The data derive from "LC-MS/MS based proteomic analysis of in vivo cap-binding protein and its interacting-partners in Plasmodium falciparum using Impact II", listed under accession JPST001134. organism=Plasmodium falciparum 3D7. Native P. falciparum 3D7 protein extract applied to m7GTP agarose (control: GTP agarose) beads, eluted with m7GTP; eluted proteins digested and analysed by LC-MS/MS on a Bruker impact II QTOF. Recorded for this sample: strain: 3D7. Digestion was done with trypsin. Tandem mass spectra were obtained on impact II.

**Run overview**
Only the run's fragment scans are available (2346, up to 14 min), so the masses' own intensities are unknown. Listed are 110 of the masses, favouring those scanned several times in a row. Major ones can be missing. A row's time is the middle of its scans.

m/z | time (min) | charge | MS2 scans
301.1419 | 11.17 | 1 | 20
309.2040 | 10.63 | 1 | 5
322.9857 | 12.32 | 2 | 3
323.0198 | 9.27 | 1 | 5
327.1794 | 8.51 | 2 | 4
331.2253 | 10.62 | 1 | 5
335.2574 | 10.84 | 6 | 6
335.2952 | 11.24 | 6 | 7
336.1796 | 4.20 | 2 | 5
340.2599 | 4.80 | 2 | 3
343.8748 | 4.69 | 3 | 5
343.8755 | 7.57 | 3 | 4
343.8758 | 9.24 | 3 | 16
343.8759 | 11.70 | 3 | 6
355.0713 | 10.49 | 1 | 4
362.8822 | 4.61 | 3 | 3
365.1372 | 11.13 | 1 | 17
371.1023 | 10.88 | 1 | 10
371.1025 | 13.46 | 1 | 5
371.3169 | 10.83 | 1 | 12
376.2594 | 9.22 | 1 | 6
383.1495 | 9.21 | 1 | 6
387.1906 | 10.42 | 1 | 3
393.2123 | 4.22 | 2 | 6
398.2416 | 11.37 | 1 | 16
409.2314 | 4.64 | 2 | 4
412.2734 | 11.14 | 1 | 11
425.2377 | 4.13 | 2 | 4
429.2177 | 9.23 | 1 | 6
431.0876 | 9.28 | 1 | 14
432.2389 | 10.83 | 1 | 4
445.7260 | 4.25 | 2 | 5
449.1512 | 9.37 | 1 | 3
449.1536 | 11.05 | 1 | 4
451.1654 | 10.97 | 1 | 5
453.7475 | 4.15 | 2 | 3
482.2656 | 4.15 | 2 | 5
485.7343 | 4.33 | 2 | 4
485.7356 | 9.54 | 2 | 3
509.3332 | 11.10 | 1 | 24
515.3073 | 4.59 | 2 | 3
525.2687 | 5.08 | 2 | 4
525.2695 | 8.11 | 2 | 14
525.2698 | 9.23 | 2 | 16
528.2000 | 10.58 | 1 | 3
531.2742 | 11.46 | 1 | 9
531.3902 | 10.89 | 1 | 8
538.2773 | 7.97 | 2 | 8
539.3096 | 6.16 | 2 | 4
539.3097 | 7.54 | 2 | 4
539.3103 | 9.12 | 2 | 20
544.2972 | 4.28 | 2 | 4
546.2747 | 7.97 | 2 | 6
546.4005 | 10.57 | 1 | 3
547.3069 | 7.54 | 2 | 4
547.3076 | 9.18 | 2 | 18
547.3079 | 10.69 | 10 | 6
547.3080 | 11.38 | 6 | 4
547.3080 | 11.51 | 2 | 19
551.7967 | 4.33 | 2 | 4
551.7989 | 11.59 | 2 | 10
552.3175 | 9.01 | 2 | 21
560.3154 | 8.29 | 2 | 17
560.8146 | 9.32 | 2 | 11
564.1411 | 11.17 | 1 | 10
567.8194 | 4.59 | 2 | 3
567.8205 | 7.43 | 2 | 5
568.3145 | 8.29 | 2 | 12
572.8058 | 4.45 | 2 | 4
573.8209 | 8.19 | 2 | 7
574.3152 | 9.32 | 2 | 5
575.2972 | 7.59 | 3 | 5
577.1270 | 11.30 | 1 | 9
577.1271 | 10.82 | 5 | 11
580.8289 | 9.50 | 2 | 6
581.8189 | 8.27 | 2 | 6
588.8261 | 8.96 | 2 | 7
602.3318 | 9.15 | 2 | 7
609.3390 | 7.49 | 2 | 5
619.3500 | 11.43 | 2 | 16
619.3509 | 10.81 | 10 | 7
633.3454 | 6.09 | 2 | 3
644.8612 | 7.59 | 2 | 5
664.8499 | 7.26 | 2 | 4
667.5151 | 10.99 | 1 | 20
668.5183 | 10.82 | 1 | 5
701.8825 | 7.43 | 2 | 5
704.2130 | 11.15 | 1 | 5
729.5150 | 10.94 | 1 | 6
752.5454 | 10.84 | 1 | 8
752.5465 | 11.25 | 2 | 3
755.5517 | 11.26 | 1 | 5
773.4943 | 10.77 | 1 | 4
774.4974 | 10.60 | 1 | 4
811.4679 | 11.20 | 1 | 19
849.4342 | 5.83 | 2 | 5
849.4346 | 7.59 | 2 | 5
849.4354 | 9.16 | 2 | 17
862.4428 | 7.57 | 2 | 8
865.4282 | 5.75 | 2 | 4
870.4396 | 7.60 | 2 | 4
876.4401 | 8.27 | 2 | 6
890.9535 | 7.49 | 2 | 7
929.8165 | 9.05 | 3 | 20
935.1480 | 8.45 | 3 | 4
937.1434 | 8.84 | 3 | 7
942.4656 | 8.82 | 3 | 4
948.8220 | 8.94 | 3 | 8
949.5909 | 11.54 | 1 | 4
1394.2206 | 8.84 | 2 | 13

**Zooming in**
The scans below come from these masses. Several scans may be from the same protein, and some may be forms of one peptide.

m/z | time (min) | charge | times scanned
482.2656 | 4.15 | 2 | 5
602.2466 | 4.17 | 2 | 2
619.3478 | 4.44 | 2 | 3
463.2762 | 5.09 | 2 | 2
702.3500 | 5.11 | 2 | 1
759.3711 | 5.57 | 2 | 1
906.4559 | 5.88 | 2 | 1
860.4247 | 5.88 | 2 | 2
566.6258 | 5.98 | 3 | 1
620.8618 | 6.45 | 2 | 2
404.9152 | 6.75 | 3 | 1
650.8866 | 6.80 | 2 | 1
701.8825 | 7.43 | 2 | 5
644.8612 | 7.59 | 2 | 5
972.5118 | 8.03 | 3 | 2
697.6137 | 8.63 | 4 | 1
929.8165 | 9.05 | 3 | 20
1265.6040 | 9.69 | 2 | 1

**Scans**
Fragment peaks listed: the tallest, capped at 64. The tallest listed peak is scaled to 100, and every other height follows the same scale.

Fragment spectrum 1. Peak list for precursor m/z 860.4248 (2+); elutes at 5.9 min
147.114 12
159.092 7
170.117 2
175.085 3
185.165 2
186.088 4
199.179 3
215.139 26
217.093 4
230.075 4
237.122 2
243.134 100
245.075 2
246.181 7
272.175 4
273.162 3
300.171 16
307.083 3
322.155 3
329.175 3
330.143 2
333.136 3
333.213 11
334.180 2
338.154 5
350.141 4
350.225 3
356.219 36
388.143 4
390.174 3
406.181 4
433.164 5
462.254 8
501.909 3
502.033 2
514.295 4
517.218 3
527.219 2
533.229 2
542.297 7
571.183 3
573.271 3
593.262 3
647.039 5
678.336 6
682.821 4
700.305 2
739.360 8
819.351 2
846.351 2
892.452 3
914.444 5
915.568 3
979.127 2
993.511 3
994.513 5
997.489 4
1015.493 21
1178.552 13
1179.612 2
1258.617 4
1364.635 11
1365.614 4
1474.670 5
Explained peaks: 147.114 = y1 +K, 246.181 = y2 +V, 333.213 = y3 +S, 462.254 = y4 +E, 700.305 = y6 +TD(na), 914.444 = y8 +TI, 1015.493 = y9 +T, 1178.552 = y10 +Y, 1364.635 = y11 +W, 682.821 = y11++, 739.360 = y12++ +I, 243.134 = b2 +IE, 356.219 = b3 +I, 542.297 = b4 +W, 1474.670 = b12, 997.489 = y9-H2O, 215.139 = a2, 272.175 = int IW-CO, 300.171 = int IW, 159.092 = W immonium
Top candidate: IEIWYTTITDESVK with a sodium ion in place of a proton (+21.982 Da) (unlocalised)
Probability correct: 90%

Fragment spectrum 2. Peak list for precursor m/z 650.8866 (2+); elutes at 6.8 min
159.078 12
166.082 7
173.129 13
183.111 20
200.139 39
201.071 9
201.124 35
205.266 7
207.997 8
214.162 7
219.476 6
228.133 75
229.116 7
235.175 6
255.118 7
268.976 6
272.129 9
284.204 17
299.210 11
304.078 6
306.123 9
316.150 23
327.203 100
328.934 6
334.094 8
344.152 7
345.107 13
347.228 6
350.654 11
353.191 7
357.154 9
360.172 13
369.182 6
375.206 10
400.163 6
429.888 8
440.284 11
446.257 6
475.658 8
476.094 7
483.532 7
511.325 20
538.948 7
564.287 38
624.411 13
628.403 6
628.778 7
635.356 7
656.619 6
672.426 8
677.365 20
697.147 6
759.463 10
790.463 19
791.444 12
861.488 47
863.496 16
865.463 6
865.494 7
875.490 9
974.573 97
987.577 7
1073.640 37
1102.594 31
Explained peaks: 347.228 = y3 +SLK, 564.287 = y5 +GC(cam), 677.365 = y6 +I, 790.463 = y7 +I, 861.488 = y8 +A, 974.573 = y9 +L, 1073.640 = y10 +V, 228.133 = b2 +NL, 327.203 = b3 +V, 440.284 = b4 +L, 511.325 = b5 +A, 624.411 = b6 +I, 200.139 = a2, 299.210 = a3, 173.129 = int SL-CO, 201.124 = int SL
Top candidate: NLVLAIIGC(cam)SLK
Probability correct: 99%

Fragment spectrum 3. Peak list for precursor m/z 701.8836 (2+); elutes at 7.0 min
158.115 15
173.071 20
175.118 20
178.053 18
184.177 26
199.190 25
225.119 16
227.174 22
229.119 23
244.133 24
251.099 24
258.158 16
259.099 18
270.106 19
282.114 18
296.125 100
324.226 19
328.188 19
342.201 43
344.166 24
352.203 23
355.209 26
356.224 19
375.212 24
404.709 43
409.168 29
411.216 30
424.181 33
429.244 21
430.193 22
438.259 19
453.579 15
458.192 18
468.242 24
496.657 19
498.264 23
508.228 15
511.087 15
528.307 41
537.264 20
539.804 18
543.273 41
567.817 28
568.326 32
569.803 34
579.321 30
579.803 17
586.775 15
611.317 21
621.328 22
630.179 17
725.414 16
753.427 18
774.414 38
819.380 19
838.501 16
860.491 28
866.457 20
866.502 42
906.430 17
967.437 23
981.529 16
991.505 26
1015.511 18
Explained peaks: 296.125 = y2 +YN, 424.181 = y3 +Q, 537.264 = y4 +L, 860.491 = y7 +PLL, 229.119 = b2 +ID, 342.201 = b3 +L, 543.273 = b5 +SN, 753.427 = b7 +PL, 866.502 = b8 +L, 411.216 = b4-H2O, 838.501 = a8, 324.226 = int PLL, 430.193 = int DLSN
Top candidate: IDLSNPLLLQYN
Probability correct: 99%

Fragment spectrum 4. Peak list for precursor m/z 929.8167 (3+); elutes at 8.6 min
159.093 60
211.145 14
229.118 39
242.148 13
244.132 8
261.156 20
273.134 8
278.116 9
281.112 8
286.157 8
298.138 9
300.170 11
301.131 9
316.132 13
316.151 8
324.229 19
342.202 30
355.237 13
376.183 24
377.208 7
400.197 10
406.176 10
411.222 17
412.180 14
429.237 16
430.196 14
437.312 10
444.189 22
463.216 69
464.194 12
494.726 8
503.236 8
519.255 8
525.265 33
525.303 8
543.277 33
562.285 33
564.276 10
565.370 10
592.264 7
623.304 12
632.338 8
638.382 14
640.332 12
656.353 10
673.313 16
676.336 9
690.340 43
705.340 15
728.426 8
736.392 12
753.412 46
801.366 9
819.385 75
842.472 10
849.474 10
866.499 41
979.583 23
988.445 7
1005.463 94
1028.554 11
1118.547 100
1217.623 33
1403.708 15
Relative to scan 3, the neutral mass is about 1384.68 Da heavier. Shared peaks include that scan's b2, b3, b5, b7 and b8.
Explained peaks: 261.156 = y2 +NK, 376.183 = y3 +D, 463.216 = y4 +S, 562.285 = y5 +V, 690.340 = y6 +Q, 819.385 = y7 +E, 1005.463 = y8 +W, 503.236 = y8++, 1118.547 = y9 +I, 1217.623 = y10 +V, 1403.708 = y11 +W, 229.118 = b2 +ID, 342.202 = b3 +L, 429.237 = b4 +S, 543.277 = b5 +N, 640.332 = b6 +P, 753.412 = b7 +L, 866.499 = b8 +L, 979.583 = b9 +L, 244.132 = y2-NH3, 273.134 = y5-NH3++, 673.313 = y6-NH3, 988.445 = y8-NH3, 494.726 = y8-NH3++, 411.222 = b4-H2O, 525.265 = b5-H2O, 623.304 = b6-NH3, 736.392 = b7-NH3, 849.474 = b8-NH3, 211.145 = int PL, 242.148 = int LQ, 278.116 = int YN, 286.157 = int WV, 298.138 = int DLS-H2O, 300.170 = int IW, 301.131 = int NW, 316.132 = int WE, 316.151 = int DLS, 324.229 = int PLL, 355.237 = int LLQ, 400.197 = int NWV, 430.196 = int DLSN, 437.312 = int PLLL, 444.189 = int WEQ, 464.194 = int YNW, 519.255 = int LQYN, 565.370 = int PLLLQ, 159.093 = W immonium
Top candidate: IDLSNPLLLQYNWVIWEQVSDNK
Probability correct: 99%

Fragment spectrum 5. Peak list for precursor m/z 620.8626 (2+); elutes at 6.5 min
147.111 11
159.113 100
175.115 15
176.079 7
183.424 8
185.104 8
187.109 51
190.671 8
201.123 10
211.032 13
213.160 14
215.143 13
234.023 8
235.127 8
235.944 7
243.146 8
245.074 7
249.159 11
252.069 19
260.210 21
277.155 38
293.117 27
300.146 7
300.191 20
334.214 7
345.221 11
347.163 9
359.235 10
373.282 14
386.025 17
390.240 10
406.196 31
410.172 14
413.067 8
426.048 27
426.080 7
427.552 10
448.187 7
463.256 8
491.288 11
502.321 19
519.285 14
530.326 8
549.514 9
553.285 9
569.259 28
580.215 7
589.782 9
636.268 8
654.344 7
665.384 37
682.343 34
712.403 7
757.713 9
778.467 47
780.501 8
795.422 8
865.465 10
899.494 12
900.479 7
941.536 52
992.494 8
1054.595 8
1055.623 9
Explained peaks: 147.111 = y1 +K, 373.282 = y3 +LI, 502.321 = y4 +E, 665.384 = y5 +Y, 778.467 = y6 +I, 941.536 = y7 +Y, 187.109 = b2 +SV, 300.191 = b3 +I, 463.256 = b4 +Y, 159.113 = a2, 390.240 = int IYI, 406.196 = int IYE, 569.259 = int YIYE
Top candidate: SVIYIYELIK
Probability correct: 99%

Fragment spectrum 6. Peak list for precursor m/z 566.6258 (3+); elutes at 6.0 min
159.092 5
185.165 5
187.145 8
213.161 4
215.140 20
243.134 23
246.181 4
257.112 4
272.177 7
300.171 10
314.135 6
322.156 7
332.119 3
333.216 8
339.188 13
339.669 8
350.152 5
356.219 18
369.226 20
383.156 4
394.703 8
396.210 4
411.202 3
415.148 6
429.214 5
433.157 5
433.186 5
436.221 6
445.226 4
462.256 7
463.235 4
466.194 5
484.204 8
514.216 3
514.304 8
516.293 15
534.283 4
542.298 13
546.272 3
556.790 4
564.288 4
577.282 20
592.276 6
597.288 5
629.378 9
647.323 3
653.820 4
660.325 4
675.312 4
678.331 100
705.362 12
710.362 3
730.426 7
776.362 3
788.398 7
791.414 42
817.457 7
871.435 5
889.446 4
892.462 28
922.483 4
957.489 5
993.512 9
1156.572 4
Compared with scan 1, the neutral mass is about 21.98 Da lighter. The peaks in common include scan 1's b2, b3, b4, y2, y3 and y4. Shifted by that mass: that scan's y6 to 678.331, y8 to 892.462, y9 to 993.512, y10 to 1156.572.
Explained peaks: 246.181 = y2 +VK, 333.216 = y3 +S, 462.256 = y4 +E, 577.282 = y5 +D, 678.331 = y6 +T, 339.669 = y6++, 791.414 = y7 +I, 396.210 = y7++, 892.462 = y8 +T, 993.512 = y9 +T, 1156.572 = y10 +Y, 243.134 = b2 +IE, 356.219 = b3 +I, 542.298 = b4 +W, 705.362 = b5 +Y, 445.226 = y4-NH3, 660.325 = y6-H2O, 788.398 = b6-H2O, 889.446 = b7-H2O, 215.140 = a2, 514.304 = a4, 272.177 = int IW-CO, 300.171 = int IW, 322.156 = int WY-CO, 350.152 = int WY, 411.202 = int EIW-H2O, 429.214 = int EIW, 433.157 = int TDES, 463.235 = int IWY, 592.276 = int EIWY, 159.092 = W immonium
Top candidate: IEIWYTTITDESVK
Probability correct: 99%

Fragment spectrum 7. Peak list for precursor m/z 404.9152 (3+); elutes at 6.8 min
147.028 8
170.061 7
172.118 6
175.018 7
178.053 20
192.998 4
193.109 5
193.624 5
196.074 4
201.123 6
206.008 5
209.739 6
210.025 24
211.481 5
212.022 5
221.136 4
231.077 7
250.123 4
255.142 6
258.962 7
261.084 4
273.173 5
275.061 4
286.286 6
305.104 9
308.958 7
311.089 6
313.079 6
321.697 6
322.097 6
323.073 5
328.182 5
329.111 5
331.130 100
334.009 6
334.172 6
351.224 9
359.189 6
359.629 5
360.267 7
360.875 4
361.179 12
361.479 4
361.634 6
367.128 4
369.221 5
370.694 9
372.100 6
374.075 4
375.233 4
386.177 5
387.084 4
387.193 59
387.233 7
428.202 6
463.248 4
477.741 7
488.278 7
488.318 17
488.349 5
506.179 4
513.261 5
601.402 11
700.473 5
Explained peaks: 375.233 = y3 +SIR, 488.318 = y4 +L, 601.402 = y5 +L, 700.473 = y6 +V, 328.182 = b3 +VDI, 513.261 = b5 +GQ
Top candidate: VDIGQVLLSIR
Probability correct: 90%

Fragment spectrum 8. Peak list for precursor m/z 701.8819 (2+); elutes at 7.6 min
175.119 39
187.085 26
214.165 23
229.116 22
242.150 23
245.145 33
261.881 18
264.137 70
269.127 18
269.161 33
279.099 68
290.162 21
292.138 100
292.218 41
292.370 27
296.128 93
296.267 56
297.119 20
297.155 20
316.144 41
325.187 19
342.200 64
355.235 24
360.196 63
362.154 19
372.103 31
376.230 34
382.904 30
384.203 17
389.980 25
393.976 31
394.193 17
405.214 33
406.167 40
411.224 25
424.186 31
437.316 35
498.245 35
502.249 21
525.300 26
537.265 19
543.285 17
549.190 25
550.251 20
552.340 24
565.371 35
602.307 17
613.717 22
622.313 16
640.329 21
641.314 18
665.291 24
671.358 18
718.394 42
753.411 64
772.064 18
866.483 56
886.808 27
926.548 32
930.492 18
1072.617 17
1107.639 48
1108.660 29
The same precursor as scan 3. Recurring here: scan 3's b2, b3, b5, b7, b8, y2, y3 and y4.
Explained peaks: 296.128 = y2 +YN, 424.186 = y3 +Q, 537.265 = y4 +L, 229.116 = b2 +ID, 342.200 = b3 +L, 543.285 = b5 +SN, 640.329 = b6 +P, 753.411 = b7 +L, 866.483 = b8 +L, 1107.639 = b10 +LQ, 279.099 = y2-NH3, 411.224 = b4-H2O, 622.313 = b6-H2O, 325.187 = int NPL, 355.235 = int LLQ, 405.214 = int LQY, 565.371 = int PLLLQ
Top candidate: IDLSNPLLLQYN
Probability correct: 99%

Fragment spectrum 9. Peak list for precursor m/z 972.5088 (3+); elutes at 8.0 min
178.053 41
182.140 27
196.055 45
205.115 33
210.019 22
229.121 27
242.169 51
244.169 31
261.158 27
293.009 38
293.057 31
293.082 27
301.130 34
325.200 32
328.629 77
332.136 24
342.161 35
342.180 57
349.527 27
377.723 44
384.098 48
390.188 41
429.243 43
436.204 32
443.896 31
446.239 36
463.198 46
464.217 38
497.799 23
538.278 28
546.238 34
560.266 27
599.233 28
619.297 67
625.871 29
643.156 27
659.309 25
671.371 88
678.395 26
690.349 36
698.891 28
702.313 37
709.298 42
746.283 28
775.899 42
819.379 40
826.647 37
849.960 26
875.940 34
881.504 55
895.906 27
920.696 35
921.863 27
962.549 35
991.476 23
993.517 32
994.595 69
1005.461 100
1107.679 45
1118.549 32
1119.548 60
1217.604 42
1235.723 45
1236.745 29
Compared with scan 4, the neutral mass is about 128.08 Da heavier. Shared peaks include that scan's y2, y6, y7, y8, y9 and y10. Moved by the same mass: that scan's b7 to 881.504 (b8 here), b8 to 994.595 (b9 here), b9 to 1107.679 (b10 here).
Explained peaks: 261.158 = y2 +NK, 690.349 = y6, 819.379 = y7 +E, 1005.461 = y8 +W, 1118.549 = y9 +I, 1217.604 = y10 +V, 671.371 = b6, 881.504 = b8 +PL, 994.595 = b9 +L, 497.799 = b9++, 1107.679 = b10 +L, 1235.723 = b11 +Q, 849.960 = b14++ +YNW
Top candidate: KIDLSNPLLLQYNWVIWEQVSDNK
Probability correct: 90%

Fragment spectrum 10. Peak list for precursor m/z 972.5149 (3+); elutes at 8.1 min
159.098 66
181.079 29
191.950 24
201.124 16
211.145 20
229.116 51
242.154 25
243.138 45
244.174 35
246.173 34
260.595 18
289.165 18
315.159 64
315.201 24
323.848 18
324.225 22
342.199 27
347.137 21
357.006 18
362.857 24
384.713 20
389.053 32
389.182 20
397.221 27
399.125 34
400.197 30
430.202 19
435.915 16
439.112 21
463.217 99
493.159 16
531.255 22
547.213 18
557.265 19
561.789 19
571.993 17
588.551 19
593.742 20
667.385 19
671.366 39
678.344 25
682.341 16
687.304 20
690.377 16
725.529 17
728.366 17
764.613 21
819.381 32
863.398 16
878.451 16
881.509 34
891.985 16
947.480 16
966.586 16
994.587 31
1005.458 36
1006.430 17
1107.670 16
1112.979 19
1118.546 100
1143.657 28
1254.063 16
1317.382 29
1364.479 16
Same precursor as scan 9 and at about the same time. Recurring here: scan 9's b6, b8, b9, b10, y7, y8 and y9.
Explained peaks: 463.217 = y4, 819.381 = y7 +EQV, 1005.458 = y8 +W, 1118.546 = y9 +I, 671.366 = b6, 384.713 = b7++ +P, 881.509 = b8 +L, 994.587 = b9 +L, 1107.670 = b10 +L, 324.225 = int PLL, 342.199 = int IDL, 400.197 = int NWV, 557.265 = int IWEQ
Top candidate: KIDLSNPLLLQYNWVIWEQVSDNK
Probability correct: 90%

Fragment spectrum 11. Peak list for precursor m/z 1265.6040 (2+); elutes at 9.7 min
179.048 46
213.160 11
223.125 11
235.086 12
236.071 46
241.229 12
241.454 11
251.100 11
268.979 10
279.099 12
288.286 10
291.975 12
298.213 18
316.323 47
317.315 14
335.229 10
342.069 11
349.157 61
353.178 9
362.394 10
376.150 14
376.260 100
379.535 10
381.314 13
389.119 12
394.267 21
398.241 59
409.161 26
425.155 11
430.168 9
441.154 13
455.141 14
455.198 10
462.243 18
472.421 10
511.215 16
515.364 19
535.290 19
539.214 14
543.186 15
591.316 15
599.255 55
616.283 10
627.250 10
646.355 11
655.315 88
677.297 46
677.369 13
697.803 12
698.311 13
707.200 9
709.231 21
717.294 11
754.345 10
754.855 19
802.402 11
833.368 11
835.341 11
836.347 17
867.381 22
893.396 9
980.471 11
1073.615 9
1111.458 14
Explained peaks: 179.048 = y1 +C(cam), 236.071 = y2 +G, 349.157 = y3 +I, 462.243 = y4 +I, 646.355 = y6 +LA, 279.099 = b2 +DY, 376.150 = b3 +P, 539.214 = b4 +Y, 867.381 = b7 +SQI, 1111.458 = b9 +DE, 251.100 = a2, 511.215 = a4, 298.213 = int LAI
Top candidate: DYPYSQIDEFWNNLVLAIIGC(cam)
Probability correct: 99%

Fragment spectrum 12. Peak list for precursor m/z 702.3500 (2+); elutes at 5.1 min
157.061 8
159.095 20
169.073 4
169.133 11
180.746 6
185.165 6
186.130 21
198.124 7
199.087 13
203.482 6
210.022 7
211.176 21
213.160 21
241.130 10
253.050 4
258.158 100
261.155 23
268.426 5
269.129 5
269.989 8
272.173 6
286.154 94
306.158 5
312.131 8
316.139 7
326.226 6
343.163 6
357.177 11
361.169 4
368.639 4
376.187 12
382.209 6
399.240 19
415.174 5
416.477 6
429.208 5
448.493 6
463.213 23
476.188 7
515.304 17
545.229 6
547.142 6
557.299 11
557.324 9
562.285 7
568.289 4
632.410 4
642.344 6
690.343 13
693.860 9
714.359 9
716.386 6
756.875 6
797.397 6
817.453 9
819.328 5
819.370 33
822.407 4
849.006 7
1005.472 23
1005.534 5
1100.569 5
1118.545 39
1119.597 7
Compared with scan 4, the neutral mass is about 1383.74 Da lighter. Recurring here: scan 4's y2, y3, y4, y5, y6, y7, y8 and y9.
Explained peaks: 261.155 = y2 +NK, 376.187 = y3 +D, 463.213 = y4 +S, 562.285 = y5 +V, 690.343 = y6 +Q, 819.370 = y7 +E, 1005.472 = y8 +W, 1118.545 = y9 +I, 286.154 = b2 +WV, 399.240 = b3 +I, 714.359 = b5 +WE, 258.158 = a2, 185.165 = int VI-CO, 213.160 = int VI, 357.177 = int EQV
Top candidate: WVIWEQVSDNK
Probability correct: 99%

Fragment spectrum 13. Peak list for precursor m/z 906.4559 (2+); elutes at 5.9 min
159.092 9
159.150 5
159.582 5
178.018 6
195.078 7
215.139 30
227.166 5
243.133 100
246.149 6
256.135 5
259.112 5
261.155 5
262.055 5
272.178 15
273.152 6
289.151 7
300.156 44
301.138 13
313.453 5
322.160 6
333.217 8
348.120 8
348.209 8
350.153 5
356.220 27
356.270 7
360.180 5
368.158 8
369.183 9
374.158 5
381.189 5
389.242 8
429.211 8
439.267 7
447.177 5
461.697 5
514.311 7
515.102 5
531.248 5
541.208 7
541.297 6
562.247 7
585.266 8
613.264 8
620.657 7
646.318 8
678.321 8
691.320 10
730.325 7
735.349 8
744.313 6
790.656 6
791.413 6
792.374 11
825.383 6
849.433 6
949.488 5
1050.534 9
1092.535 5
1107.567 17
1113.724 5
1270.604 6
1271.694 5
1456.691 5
Compared with scan 6, the neutral mass is about 114.04 Da heavier. Recurring here: that scan's b2 and b3. Shifted by that mass: that scan's y5 to 691.320 (y6 here), y6 to 792.374 (y7 here), y9 to 1107.567 (y10 here), y10 to 1270.604 (y11 here).
Explained peaks: 261.155 = y2 +KN, 691.320 = y6, 792.374 = y7 +T, 1107.567 = y10 +TTI, 1270.604 = y11 +Y, 1456.691 = y12 +W, 243.133 = b2 +IE, 356.220 = b3 +I, 215.139 = a2, 429.211 = int EIW, 159.092 = W immonium
Top candidate: IEIWYTTITDESVKN
Probability correct: 99%

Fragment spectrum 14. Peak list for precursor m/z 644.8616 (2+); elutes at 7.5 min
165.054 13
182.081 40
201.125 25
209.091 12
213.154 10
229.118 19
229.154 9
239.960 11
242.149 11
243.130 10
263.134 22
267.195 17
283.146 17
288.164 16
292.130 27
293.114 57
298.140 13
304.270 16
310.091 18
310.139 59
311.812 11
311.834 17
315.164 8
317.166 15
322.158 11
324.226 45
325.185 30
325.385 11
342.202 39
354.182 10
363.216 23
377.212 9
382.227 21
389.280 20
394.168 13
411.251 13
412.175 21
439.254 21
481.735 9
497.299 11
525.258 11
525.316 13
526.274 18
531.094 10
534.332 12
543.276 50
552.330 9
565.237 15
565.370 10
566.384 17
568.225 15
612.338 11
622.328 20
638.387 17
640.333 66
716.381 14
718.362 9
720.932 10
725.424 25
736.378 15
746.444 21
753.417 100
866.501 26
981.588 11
Against scan 8, the neutral mass is about 114.04 Da lighter. Recurring here: that scan's b2, b3, b5, b6, b7 and b8. Shifted by that mass: scan 8's y2 to 182.081 (y1 here), y3 to 310.139 (y2 here).
Explained peaks: 182.081 = y1 +Y, 310.139 = y2 +Q, 746.444 = y6, 229.118 = b2 +ID, 342.202 = b3 +L, 543.276 = b5 +SN, 640.333 = b6 +P, 753.417 = b7 +L, 866.501 = b8 +L, 292.130 = y2-H2O, 293.114 = y2-NH3, 525.258 = b5-H2O, 622.328 = b6-H2O, 736.378 = b7-NH3, 201.125 = a2, 612.338 = a6, 725.424 = a7, 242.149 = int LQ, 315.164 = int LSN, 324.226 = int PLL, 325.185 = int NPL, 565.370 = int PLLLQ
Top candidate: IDLSNPLLLQY
Probability correct: 99%

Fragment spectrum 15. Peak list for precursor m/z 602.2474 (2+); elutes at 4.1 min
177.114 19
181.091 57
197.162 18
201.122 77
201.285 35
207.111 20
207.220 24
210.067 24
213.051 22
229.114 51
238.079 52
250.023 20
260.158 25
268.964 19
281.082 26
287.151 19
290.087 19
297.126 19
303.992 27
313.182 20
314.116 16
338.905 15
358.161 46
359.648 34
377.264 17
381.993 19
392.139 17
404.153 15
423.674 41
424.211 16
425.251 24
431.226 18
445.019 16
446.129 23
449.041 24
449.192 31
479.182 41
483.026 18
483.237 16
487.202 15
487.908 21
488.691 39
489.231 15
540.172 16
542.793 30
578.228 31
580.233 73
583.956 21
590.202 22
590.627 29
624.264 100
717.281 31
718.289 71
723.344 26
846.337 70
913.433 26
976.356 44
Explained peaks: 449.192 = y3 +C(cam)NR, 580.233 = y4 +M, 717.281 = y5 +H, 846.337 = y6 +E, 423.674 = y6++, 229.114 = b2 +DL, 358.161 = b3 +E, 487.202 = b4 +E, 624.264 = b5 +H, 479.182 = y7-H2O++, 201.122 = a2
Top candidate: DLEEHMC(cam)NR
Probability correct: 95%

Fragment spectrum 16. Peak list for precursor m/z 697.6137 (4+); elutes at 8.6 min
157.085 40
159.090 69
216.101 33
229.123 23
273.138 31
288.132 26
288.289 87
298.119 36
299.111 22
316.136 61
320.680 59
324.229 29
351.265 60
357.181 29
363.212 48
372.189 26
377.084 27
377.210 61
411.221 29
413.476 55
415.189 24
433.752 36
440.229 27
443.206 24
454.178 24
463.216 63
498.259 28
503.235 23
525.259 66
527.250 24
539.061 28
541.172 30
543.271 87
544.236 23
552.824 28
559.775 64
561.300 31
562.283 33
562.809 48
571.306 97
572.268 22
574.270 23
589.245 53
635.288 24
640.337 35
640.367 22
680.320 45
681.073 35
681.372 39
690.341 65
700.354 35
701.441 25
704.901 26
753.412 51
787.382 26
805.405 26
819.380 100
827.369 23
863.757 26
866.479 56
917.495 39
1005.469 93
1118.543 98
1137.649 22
The same neutral mass as scan 4, at another charge and at about the same time. Shared peaks include scan 4's b7, y4, y5, y6, y7, y8, y8++ and y9.
Explained peaks: 463.216 = y4, 562.283 = y5 +V, 690.341 = y6 +Q, 819.380 = y7 +E, 1005.469 = y8 +W, 503.235 = y8++, 1118.543 = y9 +I, 559.775 = y9++, 229.123 = b2 +ID, 543.271 = b5 +LSN, 640.337 = b6 +P, 753.412 = b7 +L, 411.221 = b4-H2O, 525.259 = b5-H2O, 324.229 = int PLL, 159.090 = W immonium
Top candidate: IDLSNPLLLQYNWVIWEQVSDNK
Probability correct: 90%

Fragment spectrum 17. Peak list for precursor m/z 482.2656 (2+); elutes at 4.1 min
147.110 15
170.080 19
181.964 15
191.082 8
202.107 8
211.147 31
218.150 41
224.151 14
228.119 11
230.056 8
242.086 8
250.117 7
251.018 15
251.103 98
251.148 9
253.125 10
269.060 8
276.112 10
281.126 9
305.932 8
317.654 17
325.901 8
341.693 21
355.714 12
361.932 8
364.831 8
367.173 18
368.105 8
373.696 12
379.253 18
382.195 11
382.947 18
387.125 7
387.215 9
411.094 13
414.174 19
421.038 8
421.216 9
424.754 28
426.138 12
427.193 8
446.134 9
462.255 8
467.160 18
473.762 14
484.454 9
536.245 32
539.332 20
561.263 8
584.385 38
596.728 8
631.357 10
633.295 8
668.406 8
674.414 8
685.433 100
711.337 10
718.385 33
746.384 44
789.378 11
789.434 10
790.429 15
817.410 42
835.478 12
Explained peaks: 218.150 = y2 +AK, 584.385 = y5 +RPL, 685.433 = y6 +T, 424.754 = y7++ +Y, 536.245 = b4, 633.295 = b5 +P, 746.384 = b6 +L, 373.696 = b6++, 817.410 = b7 +A, 668.406 = y6-NH3, 251.103 = a2, 718.385 = a6, 473.762 = prec-NH3++, 421.216 = int YTR
Top candidate: DYTRPLAK
Probability correct: 99%

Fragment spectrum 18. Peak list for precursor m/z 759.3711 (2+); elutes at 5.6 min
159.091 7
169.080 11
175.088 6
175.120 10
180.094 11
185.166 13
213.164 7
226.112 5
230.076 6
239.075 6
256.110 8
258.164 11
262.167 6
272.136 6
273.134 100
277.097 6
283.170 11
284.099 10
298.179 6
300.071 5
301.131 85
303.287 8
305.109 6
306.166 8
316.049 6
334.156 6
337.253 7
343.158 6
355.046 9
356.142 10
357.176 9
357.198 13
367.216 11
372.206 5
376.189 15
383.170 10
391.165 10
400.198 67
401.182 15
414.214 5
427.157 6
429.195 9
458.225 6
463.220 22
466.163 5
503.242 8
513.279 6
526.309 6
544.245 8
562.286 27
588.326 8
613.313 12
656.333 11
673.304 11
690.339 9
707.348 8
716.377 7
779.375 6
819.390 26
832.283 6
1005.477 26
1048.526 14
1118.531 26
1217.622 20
Relative to scan 12, the neutral mass is about 114.04 Da heavier. Shared peaks include that scan's y3, y4, y5, y6, y8 and y9. Moved by the same mass: scan 12's b2 to 400.198 (b3 here), b3 to 513.279 (b4 here).
Explained peaks: 376.189 = y3 +DNK, 463.220 = y4 +S, 562.286 = y5 +V, 690.339 = y6 +Q, 819.390 = y7 +E, 1005.477 = y8 +W, 503.242 = y8++, 1118.531 = y9 +I, 1217.622 = y10 +V, 301.131 = b2 +NW, 400.198 = b3 +V, 513.279 = b4 +I, 673.304 = y6-NH3, 284.099 = b2-NH3, 383.170 = b3-NH3, 273.134 = a2, 372.206 = a3, 357.176 = int EQV, 159.091 = W immonium
Top candidate: NWVIWEQVSDNK
Probability correct: 99%

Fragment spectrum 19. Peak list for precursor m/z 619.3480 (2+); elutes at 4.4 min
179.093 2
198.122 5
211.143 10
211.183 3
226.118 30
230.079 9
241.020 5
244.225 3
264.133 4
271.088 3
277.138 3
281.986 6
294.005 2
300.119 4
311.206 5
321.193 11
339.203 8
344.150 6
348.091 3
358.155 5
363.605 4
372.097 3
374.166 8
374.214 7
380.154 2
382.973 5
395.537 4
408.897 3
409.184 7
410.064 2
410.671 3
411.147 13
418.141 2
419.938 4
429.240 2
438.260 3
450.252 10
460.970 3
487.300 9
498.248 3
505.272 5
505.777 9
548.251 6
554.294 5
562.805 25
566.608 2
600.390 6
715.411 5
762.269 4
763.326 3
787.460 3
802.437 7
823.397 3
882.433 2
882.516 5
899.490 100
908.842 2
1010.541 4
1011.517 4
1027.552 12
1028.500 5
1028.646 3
Explained peaks: 374.214 = y3 +AQR, 487.300 = y4 +L, 600.390 = y5 +L, 715.411 = y6 +D, 802.437 = y7 +S, 899.490 = y8 +P, 450.252 = y8++, 1027.552 = y9 +Q, 562.805 = y10++ +P, 211.143 = b2 +LP, 339.203 = b3 +Q, 1010.541 = y9-NH3, 554.294 = y10-NH3++, 321.193 = b3-H2O, 505.272 = b5-H2O, 311.206 = a3, 198.122 = int PQ-CO, 226.118 = int PQ, 300.119 = int PSD
Top candidate: LPQPSDLLAQR
Probability correct: 99%

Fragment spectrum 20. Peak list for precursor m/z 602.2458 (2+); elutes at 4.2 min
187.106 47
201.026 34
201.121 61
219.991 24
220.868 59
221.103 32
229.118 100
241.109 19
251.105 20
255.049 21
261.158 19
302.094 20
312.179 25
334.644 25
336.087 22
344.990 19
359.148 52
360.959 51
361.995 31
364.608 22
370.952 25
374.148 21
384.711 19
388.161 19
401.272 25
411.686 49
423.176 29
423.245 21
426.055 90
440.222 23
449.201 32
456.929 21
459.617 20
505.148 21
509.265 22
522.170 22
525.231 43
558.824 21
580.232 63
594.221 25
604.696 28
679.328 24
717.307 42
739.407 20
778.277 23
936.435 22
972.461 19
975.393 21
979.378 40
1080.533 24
The same precursor as scan 15 and at about the same time. The peaks in common include that scan's b2, y3 and y4.
Explained peaks: 449.201 = y3 +C(cam)NR, 580.232 = y4 +M, 359.148 = y5++ +H, 975.393 = y7 +EE, 229.118 = b2 +DL, 201.121 = a2
Top candidate: DLEEHMC(cam)NR
Probability correct: 90%

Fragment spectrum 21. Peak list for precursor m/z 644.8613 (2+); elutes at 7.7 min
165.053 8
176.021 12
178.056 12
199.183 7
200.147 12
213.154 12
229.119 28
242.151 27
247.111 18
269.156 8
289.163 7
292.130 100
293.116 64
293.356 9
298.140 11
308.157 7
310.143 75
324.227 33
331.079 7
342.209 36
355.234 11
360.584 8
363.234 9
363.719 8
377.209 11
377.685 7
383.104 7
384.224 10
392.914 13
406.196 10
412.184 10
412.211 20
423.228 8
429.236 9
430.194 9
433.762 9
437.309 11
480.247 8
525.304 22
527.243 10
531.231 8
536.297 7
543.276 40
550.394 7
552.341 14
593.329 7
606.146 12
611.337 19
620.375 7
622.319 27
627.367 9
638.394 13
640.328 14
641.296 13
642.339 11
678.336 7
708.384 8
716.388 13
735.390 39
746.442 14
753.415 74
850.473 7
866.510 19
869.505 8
The same precursor as scan 14 and at about the same time. Shared peaks include that scan's b2, b3, b5, b6, b7, b8, y2 and y6.
Explained peaks: 310.143 = y2 +QY, 423.228 = y3 +L, 746.442 = y6 +PLL, 229.119 = b2 +ID, 342.209 = b3 +L, 429.236 = b4 +S, 543.276 = b5 +N, 640.328 = b6 +P, 753.415 = b7 +L, 866.510 = b8 +L, 292.130 = y2-H2O, 293.116 = y2-NH3, 406.196 = y3-NH3, 622.319 = b6-H2O, 735.390 = b7-H2O, 242.151 = int LQ, 324.227 = int PLL, 355.234 = int LLQ, 430.194 = int DLSN
Top candidate: IDLSNPLLLQY
Probability correct: 99%

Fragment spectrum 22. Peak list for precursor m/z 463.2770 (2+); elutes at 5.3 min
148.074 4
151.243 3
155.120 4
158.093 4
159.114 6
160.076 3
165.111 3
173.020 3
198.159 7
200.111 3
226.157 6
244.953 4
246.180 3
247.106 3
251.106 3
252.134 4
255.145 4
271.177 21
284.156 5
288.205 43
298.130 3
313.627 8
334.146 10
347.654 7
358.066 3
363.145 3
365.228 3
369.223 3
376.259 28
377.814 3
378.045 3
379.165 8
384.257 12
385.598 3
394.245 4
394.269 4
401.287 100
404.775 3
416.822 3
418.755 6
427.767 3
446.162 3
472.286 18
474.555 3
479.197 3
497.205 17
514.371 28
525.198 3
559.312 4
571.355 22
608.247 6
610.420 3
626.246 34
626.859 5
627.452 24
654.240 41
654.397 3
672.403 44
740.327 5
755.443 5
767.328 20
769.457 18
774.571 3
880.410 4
Explained peaks: 288.205 = y2 +LR, 401.287 = y3 +I, 514.371 = y4 +L, 158.093 = y1-NH3, 271.177 = y2-NH3, 384.257 = y3-NH3
Top candidate: FTYLILR
Probability correct: 80%

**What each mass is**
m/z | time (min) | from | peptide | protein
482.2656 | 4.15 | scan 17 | DYTRPLAK | Eukaryotic translation initiation factor 4E (O97266)
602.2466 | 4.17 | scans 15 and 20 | DLEEHMC(cam)NR | Eukaryotic translation initiation factor 4E (O97266)
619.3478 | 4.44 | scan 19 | LPQPSDLLAQR | Eukaryotic translation initiation factor 4E (O97266)
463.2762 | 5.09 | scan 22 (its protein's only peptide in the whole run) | FTYLILR (uncertain) | Uncharacterized protein (C6KT49), if the peptide is right (rests on one peptide)
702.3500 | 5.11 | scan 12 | WVIWEQVSDNK | Eukaryotic translation initiation factor 4E (O97266)
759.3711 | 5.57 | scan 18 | NWVIWEQVSDNK | Eukaryotic translation initiation factor 4E (O97266)
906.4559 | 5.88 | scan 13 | IEIWYTTITDESVKN | Eukaryotic translation initiation factor 4E (O97266)
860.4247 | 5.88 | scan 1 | IEIWYTTITDESVK with a sodium ion in place of a proton (+21.982 Da); the site is not settled | Eukaryotic translation initiation factor 4E (O97266)
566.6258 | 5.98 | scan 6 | IEIWYTTITDESVK | Eukaryotic translation initiation factor 4E (O97266)
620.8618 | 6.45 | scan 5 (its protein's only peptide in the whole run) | SVIYIYELIK | Eukaryotic translation initiation factor 3 subunit K (Q9NFE6) (rests on one peptide)
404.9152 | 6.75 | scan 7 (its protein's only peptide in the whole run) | VDIGQVLLSIR | 60S ribosomal protein L10, putative (Q8ILV2) (rests on one peptide)
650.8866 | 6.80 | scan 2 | NLVLAIIGC(cam)SLK | Eukaryotic translation initiation factor 4E (O97266)
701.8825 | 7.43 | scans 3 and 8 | IDLSNPLLLQYN | Eukaryotic translation initiation factor 4E (O97266)
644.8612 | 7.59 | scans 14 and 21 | IDLSNPLLLQY | Eukaryotic translation initiation factor 4E (O97266)
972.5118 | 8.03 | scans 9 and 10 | KIDLSNPLLLQYNWVIWEQVSDNK | Eukaryotic translation initiation factor 4E (O97266)
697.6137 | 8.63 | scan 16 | IDLSNPLLLQYNWVIWEQVSDNK | Eukaryotic translation initiation factor 4E (O97266)
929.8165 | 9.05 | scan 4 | IDLSNPLLLQYNWVIWEQVSDNK | Eukaryotic translation initiation factor 4E (O97266)
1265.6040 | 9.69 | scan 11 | DYPYSQIDEFWNNLVLAIIGC(cam) | Eukaryotic translation initiation factor 4E (O97266)

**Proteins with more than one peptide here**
- Scans 1, 2, 3, 4, 6, 8, 9, 10, 11, 12, 13, 14, 15, 16, 17, 18, 19, 20 and 21: 13 peptides of Eukaryotic translation initiation factor 4E (PF3D7_0315100, O97266). These scans cover residues 24-47, 56-63, 77-87, 134-157, 181-195 and 200-208 of its 227 residues.